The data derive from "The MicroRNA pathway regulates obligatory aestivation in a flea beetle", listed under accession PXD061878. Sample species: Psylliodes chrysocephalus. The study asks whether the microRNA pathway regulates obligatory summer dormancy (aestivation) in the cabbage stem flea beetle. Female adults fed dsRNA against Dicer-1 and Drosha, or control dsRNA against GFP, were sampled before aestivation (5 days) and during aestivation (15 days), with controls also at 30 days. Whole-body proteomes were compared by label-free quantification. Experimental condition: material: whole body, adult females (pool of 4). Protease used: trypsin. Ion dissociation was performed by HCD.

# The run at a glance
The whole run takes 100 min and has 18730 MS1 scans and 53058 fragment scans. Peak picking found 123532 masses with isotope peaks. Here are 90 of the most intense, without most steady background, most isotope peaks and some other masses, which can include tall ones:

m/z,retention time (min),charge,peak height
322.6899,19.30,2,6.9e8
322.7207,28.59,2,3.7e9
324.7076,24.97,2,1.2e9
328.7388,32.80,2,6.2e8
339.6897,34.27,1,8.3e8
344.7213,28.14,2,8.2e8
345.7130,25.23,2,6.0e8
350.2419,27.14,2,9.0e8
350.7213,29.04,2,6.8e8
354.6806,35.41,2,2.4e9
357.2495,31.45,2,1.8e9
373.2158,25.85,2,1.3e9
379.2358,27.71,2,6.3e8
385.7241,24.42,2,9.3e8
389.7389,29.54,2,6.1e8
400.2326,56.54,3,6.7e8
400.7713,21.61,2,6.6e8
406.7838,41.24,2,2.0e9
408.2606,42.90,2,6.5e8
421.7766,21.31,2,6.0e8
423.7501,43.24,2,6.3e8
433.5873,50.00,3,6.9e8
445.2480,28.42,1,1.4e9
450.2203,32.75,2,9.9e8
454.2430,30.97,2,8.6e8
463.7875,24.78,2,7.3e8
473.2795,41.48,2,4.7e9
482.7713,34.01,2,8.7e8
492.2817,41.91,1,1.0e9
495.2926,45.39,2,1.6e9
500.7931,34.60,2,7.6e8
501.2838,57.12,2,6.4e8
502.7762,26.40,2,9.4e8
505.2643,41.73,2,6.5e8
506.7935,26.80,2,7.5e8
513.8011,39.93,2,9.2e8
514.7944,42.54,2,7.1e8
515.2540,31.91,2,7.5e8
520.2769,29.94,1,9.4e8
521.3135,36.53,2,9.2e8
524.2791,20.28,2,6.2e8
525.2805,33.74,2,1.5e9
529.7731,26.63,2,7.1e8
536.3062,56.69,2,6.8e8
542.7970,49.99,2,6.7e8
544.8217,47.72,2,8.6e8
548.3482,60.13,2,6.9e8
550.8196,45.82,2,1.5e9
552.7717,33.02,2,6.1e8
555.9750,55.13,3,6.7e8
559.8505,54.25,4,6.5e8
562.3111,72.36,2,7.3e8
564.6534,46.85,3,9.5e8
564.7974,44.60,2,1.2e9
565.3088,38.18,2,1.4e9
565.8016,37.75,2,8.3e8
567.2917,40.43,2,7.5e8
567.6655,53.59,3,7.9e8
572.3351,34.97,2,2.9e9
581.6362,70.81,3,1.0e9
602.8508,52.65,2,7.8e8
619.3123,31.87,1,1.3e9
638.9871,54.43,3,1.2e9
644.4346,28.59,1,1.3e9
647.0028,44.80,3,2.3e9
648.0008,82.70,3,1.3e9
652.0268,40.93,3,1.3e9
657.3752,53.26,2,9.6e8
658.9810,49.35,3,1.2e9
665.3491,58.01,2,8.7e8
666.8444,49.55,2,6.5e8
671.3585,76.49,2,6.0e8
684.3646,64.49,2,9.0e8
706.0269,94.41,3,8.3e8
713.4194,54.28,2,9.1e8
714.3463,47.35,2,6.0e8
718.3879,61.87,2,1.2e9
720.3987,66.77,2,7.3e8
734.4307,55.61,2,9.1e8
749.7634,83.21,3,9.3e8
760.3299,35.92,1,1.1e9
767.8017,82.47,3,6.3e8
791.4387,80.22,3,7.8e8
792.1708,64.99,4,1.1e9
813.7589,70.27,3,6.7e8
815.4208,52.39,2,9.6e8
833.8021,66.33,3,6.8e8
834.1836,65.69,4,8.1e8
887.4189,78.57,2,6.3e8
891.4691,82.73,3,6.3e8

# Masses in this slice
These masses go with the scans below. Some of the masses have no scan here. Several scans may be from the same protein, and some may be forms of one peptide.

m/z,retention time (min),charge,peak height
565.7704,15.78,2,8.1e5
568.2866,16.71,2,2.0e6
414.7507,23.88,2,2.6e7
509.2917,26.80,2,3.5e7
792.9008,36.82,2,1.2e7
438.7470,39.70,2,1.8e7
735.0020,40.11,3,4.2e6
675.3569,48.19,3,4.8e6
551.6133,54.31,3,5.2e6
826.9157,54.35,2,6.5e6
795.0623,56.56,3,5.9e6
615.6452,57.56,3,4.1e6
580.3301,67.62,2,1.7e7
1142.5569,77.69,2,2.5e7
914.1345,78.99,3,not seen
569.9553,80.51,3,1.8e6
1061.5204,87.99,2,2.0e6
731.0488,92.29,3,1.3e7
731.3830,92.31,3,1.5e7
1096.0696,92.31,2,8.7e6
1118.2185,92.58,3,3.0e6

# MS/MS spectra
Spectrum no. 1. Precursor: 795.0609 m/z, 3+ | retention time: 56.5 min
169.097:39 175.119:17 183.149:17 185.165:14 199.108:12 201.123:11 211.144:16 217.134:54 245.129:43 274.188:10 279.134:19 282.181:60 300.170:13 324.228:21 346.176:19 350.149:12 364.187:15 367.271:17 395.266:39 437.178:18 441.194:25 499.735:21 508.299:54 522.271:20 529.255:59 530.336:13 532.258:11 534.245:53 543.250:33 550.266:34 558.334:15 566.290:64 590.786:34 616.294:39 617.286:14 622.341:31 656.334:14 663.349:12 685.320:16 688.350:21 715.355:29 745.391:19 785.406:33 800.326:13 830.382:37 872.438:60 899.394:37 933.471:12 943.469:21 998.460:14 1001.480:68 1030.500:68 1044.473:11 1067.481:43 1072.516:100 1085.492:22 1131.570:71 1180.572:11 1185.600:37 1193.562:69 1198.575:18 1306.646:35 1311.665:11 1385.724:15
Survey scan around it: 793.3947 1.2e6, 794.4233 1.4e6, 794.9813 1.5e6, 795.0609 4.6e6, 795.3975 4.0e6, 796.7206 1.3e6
Ranking:
  TPEQC(cam)PSVVSLLAESYNPHVR - 95%
Labelled peaks: y9 = 1072.516, y8 = 1001.480, y7 = 872.438, y4 = 508.299, b10-H2O = 1067.481, y10 = 1185.600, b8 = 899.394, y6 = 785.406, y5 = 622.341, b10 = 1085.492, b11 = 1198.575, y1 = 175.119, y12 = 1385.724, b9 = 998.460, b7 = 800.326, b2 = 199.108, b12 = 1311.665, b11-H2O = 1180.572, y2 = 274.188

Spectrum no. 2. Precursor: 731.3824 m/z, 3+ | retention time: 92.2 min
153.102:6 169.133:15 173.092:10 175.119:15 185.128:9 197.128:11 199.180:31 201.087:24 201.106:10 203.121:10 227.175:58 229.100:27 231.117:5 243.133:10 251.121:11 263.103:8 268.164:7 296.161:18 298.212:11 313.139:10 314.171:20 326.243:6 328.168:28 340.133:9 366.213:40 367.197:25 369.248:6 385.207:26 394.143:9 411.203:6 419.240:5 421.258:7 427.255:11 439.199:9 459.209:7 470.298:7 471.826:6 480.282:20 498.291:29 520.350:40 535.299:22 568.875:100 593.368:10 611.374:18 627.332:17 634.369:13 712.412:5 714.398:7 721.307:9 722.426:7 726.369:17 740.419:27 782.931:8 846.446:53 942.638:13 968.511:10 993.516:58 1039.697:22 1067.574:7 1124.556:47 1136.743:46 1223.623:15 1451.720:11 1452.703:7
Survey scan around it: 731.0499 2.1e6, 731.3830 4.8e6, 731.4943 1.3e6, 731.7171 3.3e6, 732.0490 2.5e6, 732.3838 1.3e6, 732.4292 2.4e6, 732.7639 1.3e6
Ranking:
  EAIALLEPMVMFDPVNFVR at M+1 - 99%
Labelled peaks: y8 = 993.516, int. LL = 227.175, y7 = 846.446, y9 = 1124.556, y6(2+) = 366.213, int. LL-CO = 199.180, b5 = 498.291, int. PMV = 328.168, b7 = 740.419, int. PM = 229.100, b4 = 385.207, b4-H2O = 367.197, b2 = 201.087, y4 = 535.299, b3 = 314.171, b5-H2O = 480.282, b6 = 611.374, b3-H2O = 296.161, y12(2+) = 726.369, y1 = 175.119, y10 = 1223.623, int. PV-CO = 169.133, y5 = 634.369, y12 = 1451.720, int. PV = 197.128, int. ALLE = 427.255, int. IAL = 298.212, b6-H2O = 593.368, int. LE = 243.133, a2 = 173.092, int. MV-CO = 203.121, int. PM-CO = 201.106, b9 = 968.511, int. PMVMFD = 721.307, int. MFD = 394.143, int. AI = 185.128, int. FD = 263.103, int. PMVM = 459.209, a5 = 470.298, y3 = 421.258, y6-NH3 = 714.398, b10 = 1067.574, int. AIAL = 369.248, int. MV = 231.117

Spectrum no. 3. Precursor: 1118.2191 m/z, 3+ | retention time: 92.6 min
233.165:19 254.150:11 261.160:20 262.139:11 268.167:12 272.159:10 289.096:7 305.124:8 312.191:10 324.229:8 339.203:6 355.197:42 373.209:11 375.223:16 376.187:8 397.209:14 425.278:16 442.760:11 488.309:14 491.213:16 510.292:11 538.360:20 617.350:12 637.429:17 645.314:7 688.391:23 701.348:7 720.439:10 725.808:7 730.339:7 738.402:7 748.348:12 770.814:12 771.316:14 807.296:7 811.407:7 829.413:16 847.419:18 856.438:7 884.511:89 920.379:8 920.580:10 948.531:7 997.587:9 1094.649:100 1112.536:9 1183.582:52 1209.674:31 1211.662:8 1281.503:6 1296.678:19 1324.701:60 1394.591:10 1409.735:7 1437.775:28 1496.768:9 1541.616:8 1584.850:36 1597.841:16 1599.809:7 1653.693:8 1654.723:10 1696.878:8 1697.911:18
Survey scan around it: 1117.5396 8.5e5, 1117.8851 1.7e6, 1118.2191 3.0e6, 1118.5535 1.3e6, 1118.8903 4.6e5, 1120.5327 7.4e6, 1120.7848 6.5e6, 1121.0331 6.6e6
Ranking:
  GLTTPDYVNMC(cam)QC(cam)LIFLDDPLPVAEILDK at M+2 - 98%
Labelled peaks: y10 = 1094.649, y8 = 884.511, y12 = 1324.701, b4-H2O = 355.197, y14 = 1584.850, y11 = 1209.674, y13 = 1437.775, y6 = 688.391, int. IF = 261.160, int. IF-CO = 233.165, y15 = 1697.911, b8 = 847.419, y3 = 375.223, int. FLDD = 491.213, b8-H2O = 829.413, y4 = 488.309, int. PVAE = 397.209, b7 = 748.348, y5 = 617.350, int. PVA = 268.167, int. PVAEI = 510.292, y8(2+) = 442.760, b3-H2O = 254.150, y2 = 262.139, b4 = 373.209, b3 = 272.159, y9 = 997.587, int. FLD = 376.187, b14 = 1653.693, int. C(cam)Q = 289.096, b7-H2O = 730.339

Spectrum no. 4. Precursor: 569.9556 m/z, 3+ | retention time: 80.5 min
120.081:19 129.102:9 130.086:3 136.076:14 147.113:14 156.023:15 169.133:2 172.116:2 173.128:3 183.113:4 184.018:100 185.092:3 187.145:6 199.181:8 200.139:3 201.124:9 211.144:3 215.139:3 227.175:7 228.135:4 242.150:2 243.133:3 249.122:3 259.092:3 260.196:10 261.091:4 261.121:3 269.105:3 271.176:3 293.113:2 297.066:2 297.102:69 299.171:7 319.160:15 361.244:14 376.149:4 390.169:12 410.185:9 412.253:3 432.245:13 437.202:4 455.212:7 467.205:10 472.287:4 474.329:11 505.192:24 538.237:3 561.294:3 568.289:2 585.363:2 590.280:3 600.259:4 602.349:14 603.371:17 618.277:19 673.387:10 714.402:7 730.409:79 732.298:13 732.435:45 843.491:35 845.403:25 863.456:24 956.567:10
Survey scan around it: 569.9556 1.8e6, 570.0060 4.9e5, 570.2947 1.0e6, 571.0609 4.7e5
Ranking:
  DPYEINLMEELTLK - 99%
Labelled peaks: b7 = 845.403, b4 = 505.192, y7 = 863.456, b5 = 618.277, y5 = 603.371, y1 = 147.113, y3 = 361.244, imm Y = 136.076, y4 = 474.329, y2 = 260.196, y1-H2O = 129.102, y6-H2O = 714.402, b3 = 376.149, y1-NH3 = 130.086, a5 = 590.280, a2 = 185.092, y5-H2O = 585.363

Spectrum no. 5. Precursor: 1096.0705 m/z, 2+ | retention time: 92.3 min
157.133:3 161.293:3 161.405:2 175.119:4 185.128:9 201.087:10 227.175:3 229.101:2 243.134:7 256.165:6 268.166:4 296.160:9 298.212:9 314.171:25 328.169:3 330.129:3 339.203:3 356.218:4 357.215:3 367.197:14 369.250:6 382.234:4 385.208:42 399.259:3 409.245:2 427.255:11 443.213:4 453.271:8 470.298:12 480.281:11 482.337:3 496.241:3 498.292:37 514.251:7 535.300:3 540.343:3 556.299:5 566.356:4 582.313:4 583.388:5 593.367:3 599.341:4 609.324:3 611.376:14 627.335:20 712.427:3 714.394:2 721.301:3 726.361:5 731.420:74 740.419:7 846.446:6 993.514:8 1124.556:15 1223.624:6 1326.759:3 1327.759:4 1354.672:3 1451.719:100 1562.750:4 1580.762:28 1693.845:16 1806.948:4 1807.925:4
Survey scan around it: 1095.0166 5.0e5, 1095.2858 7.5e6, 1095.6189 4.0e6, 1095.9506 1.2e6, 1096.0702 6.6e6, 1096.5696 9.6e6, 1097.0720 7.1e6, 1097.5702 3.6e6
Ranking:
  EAIALLEPMVMFDPVNFVR - 99%
Labelled peaks: y12 = 1451.719, y6 = 731.420, b4 = 385.208, b5 = 498.292, y13 = 1580.762, b3 = 314.171, y14 = 1693.845, y9 = 1124.556, b6 = 611.376, b4-H2O = 367.197, a5 = 470.298, b5-H2O = 480.281, int. ALLE = 427.255, b2 = 201.087, b3-H2O = 296.160, int. IAL = 298.212, int. AI = 185.128, y8 = 993.514, int. LLEP = 453.271, int. LE = 243.134, b7 = 740.419, int. AIAL = 369.250, y7 = 846.446, y10 = 1223.624, int. AIA = 256.165, y12(2+) = 726.361, y1 = 175.119, y13-H2O = 1562.750, int. LLE = 356.218, a4 = 357.215, int. LL = 227.175, int. PMV = 328.169, y11 = 1354.672, b6-H2O = 593.367, int. AI-CO = 157.133, y4 = 535.300, int. PMVMFD = 721.301, a7 = 712.427, int. PM = 229.101, y6-NH3 = 714.394

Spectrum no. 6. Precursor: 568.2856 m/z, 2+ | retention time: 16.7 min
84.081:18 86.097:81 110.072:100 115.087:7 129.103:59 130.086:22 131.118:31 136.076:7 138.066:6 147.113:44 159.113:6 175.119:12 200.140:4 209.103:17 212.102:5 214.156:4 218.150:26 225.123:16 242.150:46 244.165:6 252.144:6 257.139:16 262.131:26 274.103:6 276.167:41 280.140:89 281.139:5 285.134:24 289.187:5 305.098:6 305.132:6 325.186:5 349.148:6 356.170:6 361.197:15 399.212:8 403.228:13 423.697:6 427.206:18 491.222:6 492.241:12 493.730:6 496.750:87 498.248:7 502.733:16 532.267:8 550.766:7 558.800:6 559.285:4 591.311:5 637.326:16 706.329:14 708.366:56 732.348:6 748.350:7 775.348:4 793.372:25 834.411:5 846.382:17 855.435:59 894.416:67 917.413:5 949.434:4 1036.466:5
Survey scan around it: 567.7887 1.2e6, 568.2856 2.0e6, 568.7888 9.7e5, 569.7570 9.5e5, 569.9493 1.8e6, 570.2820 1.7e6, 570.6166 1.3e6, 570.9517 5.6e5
Ranking:
  IQTSDVTDTR - 98%
Labelled peaks: imm L/I = 86.097, y8 = 894.416, b2 = 242.150, y2 = 276.167, y7 = 793.372, b2-NH3 = 225.123, y9-H2O(2+) = 502.733, y6 = 706.329, y1 = 175.119, y4 = 492.241, b3-H2O = 325.186, y5 = 591.311, a2 = 214.156, prec-H2O(2+) = 559.285
Looks chimeric with: AAHFAAYNAAK/2 at m/z 567.79, with y1 = 147.113, y2 = 218.150, b3 = 280.140, y3 = 289.187, y4 = 403.228, b4 = 427.206, b5 = 498.248, y6 = 637.326, y7 = 708.366, b7 = 732.348, y8 = 855.435

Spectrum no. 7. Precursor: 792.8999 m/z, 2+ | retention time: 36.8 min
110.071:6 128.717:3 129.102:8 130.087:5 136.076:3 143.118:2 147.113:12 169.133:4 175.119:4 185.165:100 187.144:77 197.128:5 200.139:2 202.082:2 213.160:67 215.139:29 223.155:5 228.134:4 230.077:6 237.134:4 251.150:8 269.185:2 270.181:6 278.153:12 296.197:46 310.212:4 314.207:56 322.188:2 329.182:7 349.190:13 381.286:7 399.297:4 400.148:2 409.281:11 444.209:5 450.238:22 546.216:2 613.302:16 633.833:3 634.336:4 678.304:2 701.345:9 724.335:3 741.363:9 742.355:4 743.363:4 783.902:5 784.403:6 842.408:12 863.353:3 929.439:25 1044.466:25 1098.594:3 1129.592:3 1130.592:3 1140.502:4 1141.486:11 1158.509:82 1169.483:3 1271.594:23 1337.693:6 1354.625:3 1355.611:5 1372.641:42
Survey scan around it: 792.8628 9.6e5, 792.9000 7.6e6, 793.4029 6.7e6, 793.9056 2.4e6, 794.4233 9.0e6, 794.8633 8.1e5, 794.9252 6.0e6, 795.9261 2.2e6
Ranking:
  VITINDSTQYTAMK - 99%
Labelled peaks: a2 = 185.165, y10 = 1158.509, int. IT-CO = 187.144, b2 = 213.160, b3 = 314.207, b3-H2O = 296.197, y12 = 1372.641, int. IT = 215.139, y9 = 1044.466, y8 = 929.439, y11 = 1271.594, y4 = 450.238, y5 = 613.302, y3 = 349.190, y1 = 147.113, y7 = 842.408, y2 = 278.153, b4-H2O = 409.281, y10-NH3 = 1141.486, y6 = 741.363, y1-H2O = 129.102, int. TIN = 329.182, int. ND = 230.077, prec-H2O(2+) 13C = 784.403, y1-NH3 = 130.087, prec-H2O(2+) = 783.902, int. IT-H2O = 197.128, int. TIND = 444.209, y12-NH3 = 1355.611, y13(2+) = 743.363, y10-H2O = 1140.502, int. IN = 228.134, y6-NH3 = 724.335, imm Y = 136.076, y12-H2O = 1354.625, int. ND-CO = 202.082, int. IN-CO = 200.139, y12-NH3(2+) = 678.304

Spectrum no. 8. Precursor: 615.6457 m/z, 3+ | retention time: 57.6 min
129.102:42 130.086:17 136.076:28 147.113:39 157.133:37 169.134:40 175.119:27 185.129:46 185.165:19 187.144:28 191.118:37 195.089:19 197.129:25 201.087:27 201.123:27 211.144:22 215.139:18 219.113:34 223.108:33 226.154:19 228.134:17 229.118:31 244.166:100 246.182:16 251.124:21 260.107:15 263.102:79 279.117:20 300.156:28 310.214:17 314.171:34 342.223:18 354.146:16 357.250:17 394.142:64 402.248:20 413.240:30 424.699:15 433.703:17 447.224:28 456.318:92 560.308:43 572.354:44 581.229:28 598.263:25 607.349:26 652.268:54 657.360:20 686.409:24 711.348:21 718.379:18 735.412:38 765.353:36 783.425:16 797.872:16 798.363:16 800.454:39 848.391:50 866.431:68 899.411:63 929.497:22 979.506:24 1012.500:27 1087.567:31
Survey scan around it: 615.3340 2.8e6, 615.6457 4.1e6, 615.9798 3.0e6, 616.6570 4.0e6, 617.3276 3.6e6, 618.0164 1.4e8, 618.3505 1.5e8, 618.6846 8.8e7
Ranking:
  GHEQEALTLMQSYLPK - 99%
Labelled peaks: y2 = 244.166, b6 = 652.268, b8-H2O = 848.391, y1-H2O = 129.102, y1 = 147.113, b7 = 765.353, b5 = 581.229, imm Y = 136.076, y5 = 607.349, y2-H2O = 226.154, b2 = 195.089, y6-NH3 = 718.379, b8(2+) = 433.703, y3 = 357.250, y1-NH3 = 130.086, b8-H2O(2+) = 424.699
Looks chimeric with: IAEVFPVSAENTEPLVK/3 at m/z 615.00, with b2 = 185.129, y2 = 246.182, b3 = 314.171, b4 = 413.240, y4 = 456.318, b5 = 560.308, b6 = 657.360, y6 = 686.409, y7 = 800.454, y8 = 929.497, y10 = 1087.567

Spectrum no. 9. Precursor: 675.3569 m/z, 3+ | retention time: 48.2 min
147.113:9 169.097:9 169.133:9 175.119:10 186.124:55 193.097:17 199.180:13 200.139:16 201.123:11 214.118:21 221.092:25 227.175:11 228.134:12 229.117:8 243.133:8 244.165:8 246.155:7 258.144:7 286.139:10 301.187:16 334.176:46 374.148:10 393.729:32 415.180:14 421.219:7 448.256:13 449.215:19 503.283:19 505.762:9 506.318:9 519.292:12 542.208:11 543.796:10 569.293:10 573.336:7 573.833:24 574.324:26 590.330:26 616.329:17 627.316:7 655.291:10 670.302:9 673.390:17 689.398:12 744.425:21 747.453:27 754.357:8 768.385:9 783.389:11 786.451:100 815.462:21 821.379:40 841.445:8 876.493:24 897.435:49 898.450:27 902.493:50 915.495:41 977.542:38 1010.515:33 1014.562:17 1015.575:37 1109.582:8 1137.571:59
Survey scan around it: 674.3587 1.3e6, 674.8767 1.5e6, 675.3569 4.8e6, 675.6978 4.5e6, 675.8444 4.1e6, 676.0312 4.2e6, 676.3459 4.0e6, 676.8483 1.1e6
Ranking:
  NLKPGEEELVEPVAAFGPK - 90%
Labelled peaks: y8 = 786.451, b8 = 897.435, y9 = 915.495, b9 = 1010.515, y8(2+) = 393.729, y6 = 590.330, b8(2+) = 449.215, y10 = 1014.562, y3 = 301.187, a2 = 200.139, y4 = 448.256, y7 = 689.398, b2 = 228.134, y5 = 519.292, int. PGEEE = 542.208, int. PGEEEL = 655.291, b7 = 768.385, b9(2+) = 505.762, y1 = 147.113, b10 = 1109.582, y2 = 244.165
Looks chimeric with: GYILSAAVAGAVEK/2 at m/z 674.88, with b2 = 221.092, b3 = 334.176, y5 = 503.283, y7 = 673.390, y8 = 744.425, y9 = 815.462, y10 = 902.493, y11 = 1015.575

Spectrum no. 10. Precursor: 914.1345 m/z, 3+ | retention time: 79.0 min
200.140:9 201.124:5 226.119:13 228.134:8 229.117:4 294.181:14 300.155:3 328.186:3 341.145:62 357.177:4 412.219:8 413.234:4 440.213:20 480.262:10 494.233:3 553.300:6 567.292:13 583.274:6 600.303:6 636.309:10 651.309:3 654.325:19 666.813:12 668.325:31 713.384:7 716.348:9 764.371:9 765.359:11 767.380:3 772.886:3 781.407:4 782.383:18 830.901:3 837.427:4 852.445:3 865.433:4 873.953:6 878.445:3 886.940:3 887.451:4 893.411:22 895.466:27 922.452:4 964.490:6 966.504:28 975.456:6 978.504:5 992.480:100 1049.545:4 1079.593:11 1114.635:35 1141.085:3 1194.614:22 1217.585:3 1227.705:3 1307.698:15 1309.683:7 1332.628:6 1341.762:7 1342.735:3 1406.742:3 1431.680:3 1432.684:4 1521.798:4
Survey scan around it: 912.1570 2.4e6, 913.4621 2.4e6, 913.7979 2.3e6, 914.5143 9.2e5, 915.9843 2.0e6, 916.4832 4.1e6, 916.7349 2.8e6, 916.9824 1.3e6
Ranking:
  NLEAAHQEVPQDVLDLALQSSWFK at M+2 - 99%
Labelled peaks: b9 = 992.480, int. PQD = 341.145, int. PQDVLD = 668.325, y8 = 966.504, y7 = 895.466, b8 = 893.411, y10 = 1194.614, int. VPQD = 440.213, y5 = 654.325, y6 = 782.383, y11 = 1307.698, y2 = 294.181, y4 = 567.292, int. PQ = 226.119, b12(2+) = 666.813, y6-NH3 = 765.359, y9 = 1079.593, y3 = 480.262, b6 = 636.309, b7 = 764.371, b13(2+) = 716.348, a2 = 200.140, b2 = 228.134, y15(2+) = 873.953, a9 = 964.490, b12 = 1332.628, int. PQDVL = 553.300, b9-NH3 = 975.456, int. EV-CO = 201.124, int. EV = 229.117, b3 = 357.177, y13 = 1521.798, b13 13C = 1432.684, int. DVL = 328.186, y7-NH3 = 878.445, b13 = 1431.680, b11 = 1217.585, int. HQEV = 494.233, b14(2+) = 772.886, b16(2+) = 886.940, int. DLA = 300.155

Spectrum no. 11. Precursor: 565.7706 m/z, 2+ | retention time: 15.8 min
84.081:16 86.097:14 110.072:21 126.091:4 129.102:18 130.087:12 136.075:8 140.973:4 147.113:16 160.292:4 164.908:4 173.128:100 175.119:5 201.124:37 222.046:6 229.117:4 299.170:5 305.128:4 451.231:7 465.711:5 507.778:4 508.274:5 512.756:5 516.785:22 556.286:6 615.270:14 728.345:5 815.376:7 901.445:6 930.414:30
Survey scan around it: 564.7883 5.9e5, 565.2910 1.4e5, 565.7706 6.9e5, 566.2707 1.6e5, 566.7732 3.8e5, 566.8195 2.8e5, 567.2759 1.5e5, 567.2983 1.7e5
Ranking:
  SIDSLSDHEK - 90%
Labelled peaks: a2 = 173.128, b2 = 201.124, y8 = 930.414, imm H = 110.072, y1-H2O = 129.102, imm K-NH3 = 84.081, y1 = 147.113, imm L/I = 86.097, y5 = 615.270, y1-NH3 = 130.087, y7 = 815.376, y6 = 728.345, y8(2+) = 465.711, int. ID = 229.117

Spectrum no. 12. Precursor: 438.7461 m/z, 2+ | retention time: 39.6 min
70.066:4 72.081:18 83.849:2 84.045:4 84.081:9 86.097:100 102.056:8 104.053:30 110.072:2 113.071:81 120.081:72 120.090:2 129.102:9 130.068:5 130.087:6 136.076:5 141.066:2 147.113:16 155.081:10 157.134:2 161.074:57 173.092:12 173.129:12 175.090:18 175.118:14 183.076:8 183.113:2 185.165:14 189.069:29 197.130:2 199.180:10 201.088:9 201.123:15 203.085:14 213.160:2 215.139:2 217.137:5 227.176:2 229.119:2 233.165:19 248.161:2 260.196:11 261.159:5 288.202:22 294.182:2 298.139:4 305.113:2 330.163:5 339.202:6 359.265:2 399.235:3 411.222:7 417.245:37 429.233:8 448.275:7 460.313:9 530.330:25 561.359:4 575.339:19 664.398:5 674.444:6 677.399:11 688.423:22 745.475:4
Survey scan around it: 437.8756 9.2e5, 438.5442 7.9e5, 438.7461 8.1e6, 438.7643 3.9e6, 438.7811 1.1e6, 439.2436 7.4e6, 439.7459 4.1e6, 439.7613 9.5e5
Ranking:
  GMLDTVIK - 99%
Labelled peaks: imm L/I = 86.097, a2 = 161.074, imm M = 104.053, b2 = 189.069, y6 = 688.423, y5 = 575.339, imm V = 72.081, y1 = 147.113, y2 = 260.196, y1-H2O = 129.102, y4 = 460.313, imm K-NH3 = 84.081, int. LDTV = 429.233, y1-NH3 = 130.087, int. LDT = 330.163, y3 = 359.265

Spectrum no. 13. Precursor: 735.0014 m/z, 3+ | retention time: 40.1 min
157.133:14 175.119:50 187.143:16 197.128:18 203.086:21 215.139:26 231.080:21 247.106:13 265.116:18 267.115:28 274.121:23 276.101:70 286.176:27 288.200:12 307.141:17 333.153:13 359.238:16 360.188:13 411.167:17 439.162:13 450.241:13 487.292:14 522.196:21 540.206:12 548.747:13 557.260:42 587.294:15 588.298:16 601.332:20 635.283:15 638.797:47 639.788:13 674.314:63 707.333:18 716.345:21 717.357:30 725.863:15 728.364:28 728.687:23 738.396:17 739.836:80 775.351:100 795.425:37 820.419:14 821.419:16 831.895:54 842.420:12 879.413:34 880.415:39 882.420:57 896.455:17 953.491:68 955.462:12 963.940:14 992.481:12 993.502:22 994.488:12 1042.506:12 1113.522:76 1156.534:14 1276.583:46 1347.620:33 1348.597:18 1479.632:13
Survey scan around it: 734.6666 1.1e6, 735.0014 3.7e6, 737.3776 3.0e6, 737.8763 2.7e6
Ranking:
  SGMYTLAMAYC(cam)GTGHNQAIR at M+1 - 99%
Labelled peaks: y14(2+) = 775.351, y13(2+) = 739.836, y10 = 1113.522, b3 = 276.101, y9 = 953.491, y12(2+) = 674.314, y16(2+) = 882.420, y15(2+) = 831.895, y1 = 175.119, y11(2+) = 638.797, y11 = 1276.583, y10(2+) = 557.260, y7 = 795.425, y12 = 1347.620, int. TLA = 286.176, int. TL = 215.139, int. AMA = 274.121, int. AM = 203.086, b5-H2O = 522.196, y5 = 601.332, int. TL-H2O = 197.128, int. YT = 265.116, a4 = 411.167, y8 = 896.455, y6 = 738.396, y3 = 359.238, int. TL-CO = 187.143, b6-H2O = 635.283, y17(2+) = 963.940, y4 = 487.292, y10-NH3(2+) = 548.747, int. YT-H2O = 247.106, b4 = 439.162, y2 = 288.200, b5 = 540.206

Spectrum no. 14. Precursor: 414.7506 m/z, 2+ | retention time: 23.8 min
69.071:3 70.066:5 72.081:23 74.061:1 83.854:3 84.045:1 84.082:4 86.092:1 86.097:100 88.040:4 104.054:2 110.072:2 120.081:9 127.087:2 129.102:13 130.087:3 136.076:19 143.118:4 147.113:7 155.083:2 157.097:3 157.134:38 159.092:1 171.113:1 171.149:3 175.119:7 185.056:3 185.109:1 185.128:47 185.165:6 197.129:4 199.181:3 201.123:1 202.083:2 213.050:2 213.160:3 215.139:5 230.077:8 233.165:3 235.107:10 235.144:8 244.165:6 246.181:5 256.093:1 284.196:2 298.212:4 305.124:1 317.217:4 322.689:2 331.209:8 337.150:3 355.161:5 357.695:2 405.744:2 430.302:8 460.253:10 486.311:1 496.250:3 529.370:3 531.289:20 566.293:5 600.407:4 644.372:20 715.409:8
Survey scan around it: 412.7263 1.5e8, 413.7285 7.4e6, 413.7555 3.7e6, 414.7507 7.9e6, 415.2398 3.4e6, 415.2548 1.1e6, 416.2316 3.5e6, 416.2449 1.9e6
Ranking:
  IALAEGVR - 99%
Labelled peaks: imm L/I = 86.097, b2 = 185.128, a2 = 157.134, imm V = 72.081, y6 = 644.372, y5 = 531.289, int. GV-CO = 129.102, y4 = 460.253, y7 = 715.409, y3 = 331.209, y1 = 175.119, b3 = 298.212, int. GV = 157.097, y6(2+) = 322.689, prec-H2O(2+) = 405.744, imm E-H2O = 84.045

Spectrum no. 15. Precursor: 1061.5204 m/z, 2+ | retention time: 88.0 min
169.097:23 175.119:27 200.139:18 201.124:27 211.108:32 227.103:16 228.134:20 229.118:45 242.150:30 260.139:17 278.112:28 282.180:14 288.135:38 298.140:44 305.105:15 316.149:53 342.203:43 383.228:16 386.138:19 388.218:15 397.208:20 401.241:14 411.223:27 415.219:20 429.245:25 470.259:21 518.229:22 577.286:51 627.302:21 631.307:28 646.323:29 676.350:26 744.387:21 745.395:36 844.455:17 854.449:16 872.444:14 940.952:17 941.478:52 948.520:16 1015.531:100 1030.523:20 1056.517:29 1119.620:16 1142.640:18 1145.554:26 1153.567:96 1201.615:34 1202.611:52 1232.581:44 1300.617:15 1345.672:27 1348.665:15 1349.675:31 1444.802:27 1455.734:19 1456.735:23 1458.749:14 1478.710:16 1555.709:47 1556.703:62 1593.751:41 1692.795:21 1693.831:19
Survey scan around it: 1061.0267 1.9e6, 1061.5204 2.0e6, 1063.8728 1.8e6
Ranking:
  LDSIVDEFWPEISEAIEK at M+2 - 85%
  none of these - 15%
Labelled peaks: y9 = 1015.531, b3 = 316.149, y10 13C = 1202.611, b2 = 229.118, b3-H2O = 298.140, y10 = 1201.615, b2-H2O = 211.108, y11 13C = 1349.675, b4-H2O = 411.223, a2 = 201.124, y6 = 676.350, int. PEISEA = 627.302, int. DSIV = 415.219, y11 = 1348.665

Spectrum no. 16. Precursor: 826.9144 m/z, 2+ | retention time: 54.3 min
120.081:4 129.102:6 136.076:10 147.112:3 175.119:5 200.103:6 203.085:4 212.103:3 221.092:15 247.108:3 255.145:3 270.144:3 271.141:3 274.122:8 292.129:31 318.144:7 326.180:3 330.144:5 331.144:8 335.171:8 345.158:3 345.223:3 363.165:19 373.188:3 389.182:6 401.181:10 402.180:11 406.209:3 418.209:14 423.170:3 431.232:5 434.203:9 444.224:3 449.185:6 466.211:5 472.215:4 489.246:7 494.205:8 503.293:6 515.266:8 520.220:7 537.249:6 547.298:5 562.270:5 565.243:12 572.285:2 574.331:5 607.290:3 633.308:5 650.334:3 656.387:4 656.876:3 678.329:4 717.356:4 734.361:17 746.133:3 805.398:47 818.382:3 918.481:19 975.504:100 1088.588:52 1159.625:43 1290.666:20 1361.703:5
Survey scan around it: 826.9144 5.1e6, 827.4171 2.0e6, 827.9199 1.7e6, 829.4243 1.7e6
Ranking:
  YGAAMALGIAC(cam)AGTGLR - 99%
Labelled peaks: y10 = 975.504, y11 = 1088.588, y8 = 805.398, y12 = 1159.625, b3 = 292.129, y13 = 1290.666, y9 = 918.481, b4 = 363.165, y7 = 734.361, b2 = 221.092, b6 = 565.243, int. GIAC(cam) = 402.180, imm Y = 136.076, b3-H2O = 274.122, int. GAAM = 331.144, b5 = 494.205, a4 = 335.171, y5 = 503.293, a6 = 537.249, int. GAA = 200.103, y6 = 574.331, y1 = 175.119, a5 = 466.211, y14 = 1361.703, int. AM = 203.085, b7 = 678.329, a7 = 650.334, y3 = 345.223, b4-H2O = 345.158, int. MALG = 373.188

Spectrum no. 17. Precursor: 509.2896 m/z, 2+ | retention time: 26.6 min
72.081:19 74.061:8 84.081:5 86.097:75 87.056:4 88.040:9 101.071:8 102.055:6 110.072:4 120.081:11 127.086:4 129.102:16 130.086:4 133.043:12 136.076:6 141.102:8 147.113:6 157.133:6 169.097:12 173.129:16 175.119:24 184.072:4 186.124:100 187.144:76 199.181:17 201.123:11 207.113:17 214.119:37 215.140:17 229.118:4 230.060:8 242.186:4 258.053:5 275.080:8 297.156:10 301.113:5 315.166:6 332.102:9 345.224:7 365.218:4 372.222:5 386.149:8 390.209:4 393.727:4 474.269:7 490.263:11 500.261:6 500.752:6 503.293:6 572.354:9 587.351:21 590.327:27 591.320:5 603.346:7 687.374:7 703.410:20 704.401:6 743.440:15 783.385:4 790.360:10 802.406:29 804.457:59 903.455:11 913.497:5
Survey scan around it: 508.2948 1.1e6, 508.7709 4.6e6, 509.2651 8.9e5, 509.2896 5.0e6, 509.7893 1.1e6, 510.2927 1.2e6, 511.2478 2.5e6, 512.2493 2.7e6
Ranking:
  NVTLSLQSR - 99%
Labelled peaks: a2 = 186.124, int. TL-CO = 187.144, imm L/I = 86.097, y7 = 804.457, b2 = 214.119, y5 = 590.327, y1 = 175.119, y6 = 703.410, imm V = 72.081, int. TL = 215.140, int. VT-CO = 173.129, int. VT = 201.123, b3-H2O = 297.156, imm T = 74.061, imm Q = 101.071, y4 = 503.293, b3 = 315.166, y7-H2O(2+) = 393.727, a1 = 87.056, y3 = 390.209

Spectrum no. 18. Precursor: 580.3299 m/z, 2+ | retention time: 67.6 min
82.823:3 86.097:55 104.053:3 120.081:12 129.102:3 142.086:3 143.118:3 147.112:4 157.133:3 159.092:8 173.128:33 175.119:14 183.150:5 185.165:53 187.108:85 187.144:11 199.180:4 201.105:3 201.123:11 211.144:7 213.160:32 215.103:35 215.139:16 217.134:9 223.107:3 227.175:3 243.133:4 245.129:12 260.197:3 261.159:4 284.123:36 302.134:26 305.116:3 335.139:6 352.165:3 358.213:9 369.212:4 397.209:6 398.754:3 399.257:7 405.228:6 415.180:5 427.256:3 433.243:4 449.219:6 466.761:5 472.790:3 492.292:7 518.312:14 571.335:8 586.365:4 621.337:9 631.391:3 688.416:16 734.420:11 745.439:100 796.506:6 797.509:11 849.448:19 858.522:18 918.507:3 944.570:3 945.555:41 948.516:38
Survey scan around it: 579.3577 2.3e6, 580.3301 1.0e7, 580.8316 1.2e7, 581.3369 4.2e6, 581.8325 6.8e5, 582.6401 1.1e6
Ranking:
  DVSIGGIIMVR - 99%
Labelled peaks: y7 = 745.439, a2 = 187.108, imm L/I = 86.097, y9 = 945.555, b3-H2O = 284.123, b2 = 215.103, int. SI-CO = 173.128, b3 = 302.134, y8 = 858.522, y6 = 688.416, y4 = 518.312, y1 = 175.119, int. SI = 201.123, int. IIM = 358.213, b4-H2O = 397.209, y3 = 405.228, int. II-CO = 199.180, y5 = 631.391, int. II = 227.175, imm M = 104.053
Looks chimeric with: VIVDIEAVFR/2 at m/z 580.84, with b2 = 213.160, b4 = 427.256, y4 = 492.292, y5 = 621.337, y6 = 734.420, y7 = 849.448, y8 = 948.516

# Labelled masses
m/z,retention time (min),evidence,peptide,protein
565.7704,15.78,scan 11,SIDSLSDHEK,26S proteasome non-ATPase regulatory subunit 1 (A0A9P0D726)
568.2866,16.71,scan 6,IQTSDVTDTR,RNA helicase (A0A9P0CEE1)
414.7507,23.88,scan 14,IALAEGVR,26S proteasome non-ATPase regulatory subunit 1 (A0A9P0D726)
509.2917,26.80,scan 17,NVTLSLQSR,26S proteasome non-ATPase regulatory subunit 1 (A0A9P0D726)
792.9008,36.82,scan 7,VITINDSTQYTAMK,26S proteasome non-ATPase regulatory subunit 1 (A0A9P0D726)
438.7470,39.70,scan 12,GMLDTVIK,RNA helicase (A0A9P0CEE1)
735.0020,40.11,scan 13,SGMYTLAMAYC(cam)GTGHNQAIR at M+1,26S proteasome non-ATPase regulatory subunit 1 (A0A9P0D726)
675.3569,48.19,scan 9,NLKPGEEELVEPVAAFGPK,26S proteasome non-ATPase regulatory subunit 1 (A0A9P0D726)
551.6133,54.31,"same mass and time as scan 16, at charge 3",YGAAMALGIAC(cam)AGTGLR,26S proteasome non-ATPase regulatory subunit 1 (A0A9P0D726)
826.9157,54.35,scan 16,YGAAMALGIAC(cam)AGTGLR,26S proteasome non-ATPase regulatory subunit 1 (A0A9P0D726)
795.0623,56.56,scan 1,TPEQC(cam)PSVVSLLAESYNPHVR,26S proteasome non-ATPase regulatory subunit 1 (A0A9P0D726)
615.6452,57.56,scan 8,GHEQEALTLMQSYLPK,26S proteasome non-ATPase regulatory subunit 1 (A0A9P0D726)
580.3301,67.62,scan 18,DVSIGGIIMVR,26S proteasome non-ATPase regulatory subunit 1 (A0A9P0D726)
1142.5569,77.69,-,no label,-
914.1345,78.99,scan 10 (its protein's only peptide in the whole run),NLEAAHQEVPQDVLDLALQSSWFK at M+2,RNA helicase (A0A9P0CSN3) (rests on one peptide)
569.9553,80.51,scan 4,DPYEINLMEELTLK,RNA helicase (A0A9P0CEE1)
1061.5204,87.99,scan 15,LDSIVDEFWPEISEAIEK at M+2,26S proteasome non-ATPase regulatory subunit 1 (A0A9P0D726)
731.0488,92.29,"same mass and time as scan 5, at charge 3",EAIALLEPMVMFDPVNFVR,26S proteasome non-ATPase regulatory subunit 1 (A0A9P0D726)
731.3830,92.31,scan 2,EAIALLEPMVMFDPVNFVR at M+1,26S proteasome non-ATPase regulatory subunit 1 (A0A9P0D726)
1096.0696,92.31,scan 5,EAIALLEPMVMFDPVNFVR,26S proteasome non-ATPase regulatory subunit 1 (A0A9P0D726)
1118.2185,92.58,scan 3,GLTTPDYVNMC(cam)QC(cam)LIFLDDPLPVAEILDK at M+2,26S proteasome non-ATPase regulatory subunit 1 (A0A9P0D726)

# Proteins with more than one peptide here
- Scans 1, 2, 3, 5, 7, 8, 9, 11, 13, 14, 15, 16, 17 and 18: 13 peptides of 26S proteasome non-ATPase regulatory subunit 1 (PSYICH_LOCUS12569, A0A9P0D726). These scans cover residues 28-45, 114-121, 207-235, 319-328, 426-441, 593-612, 641-697, 756-764 and 945-988 of its 1006 residues.
- Scans 4, 6 and 12: 3 peptides of RNA helicase (PSYICH_LOCUS1688, A0A9P0CEE1). These scans cover residues 43-52, 215-222 and 251-264 of its 441 residues.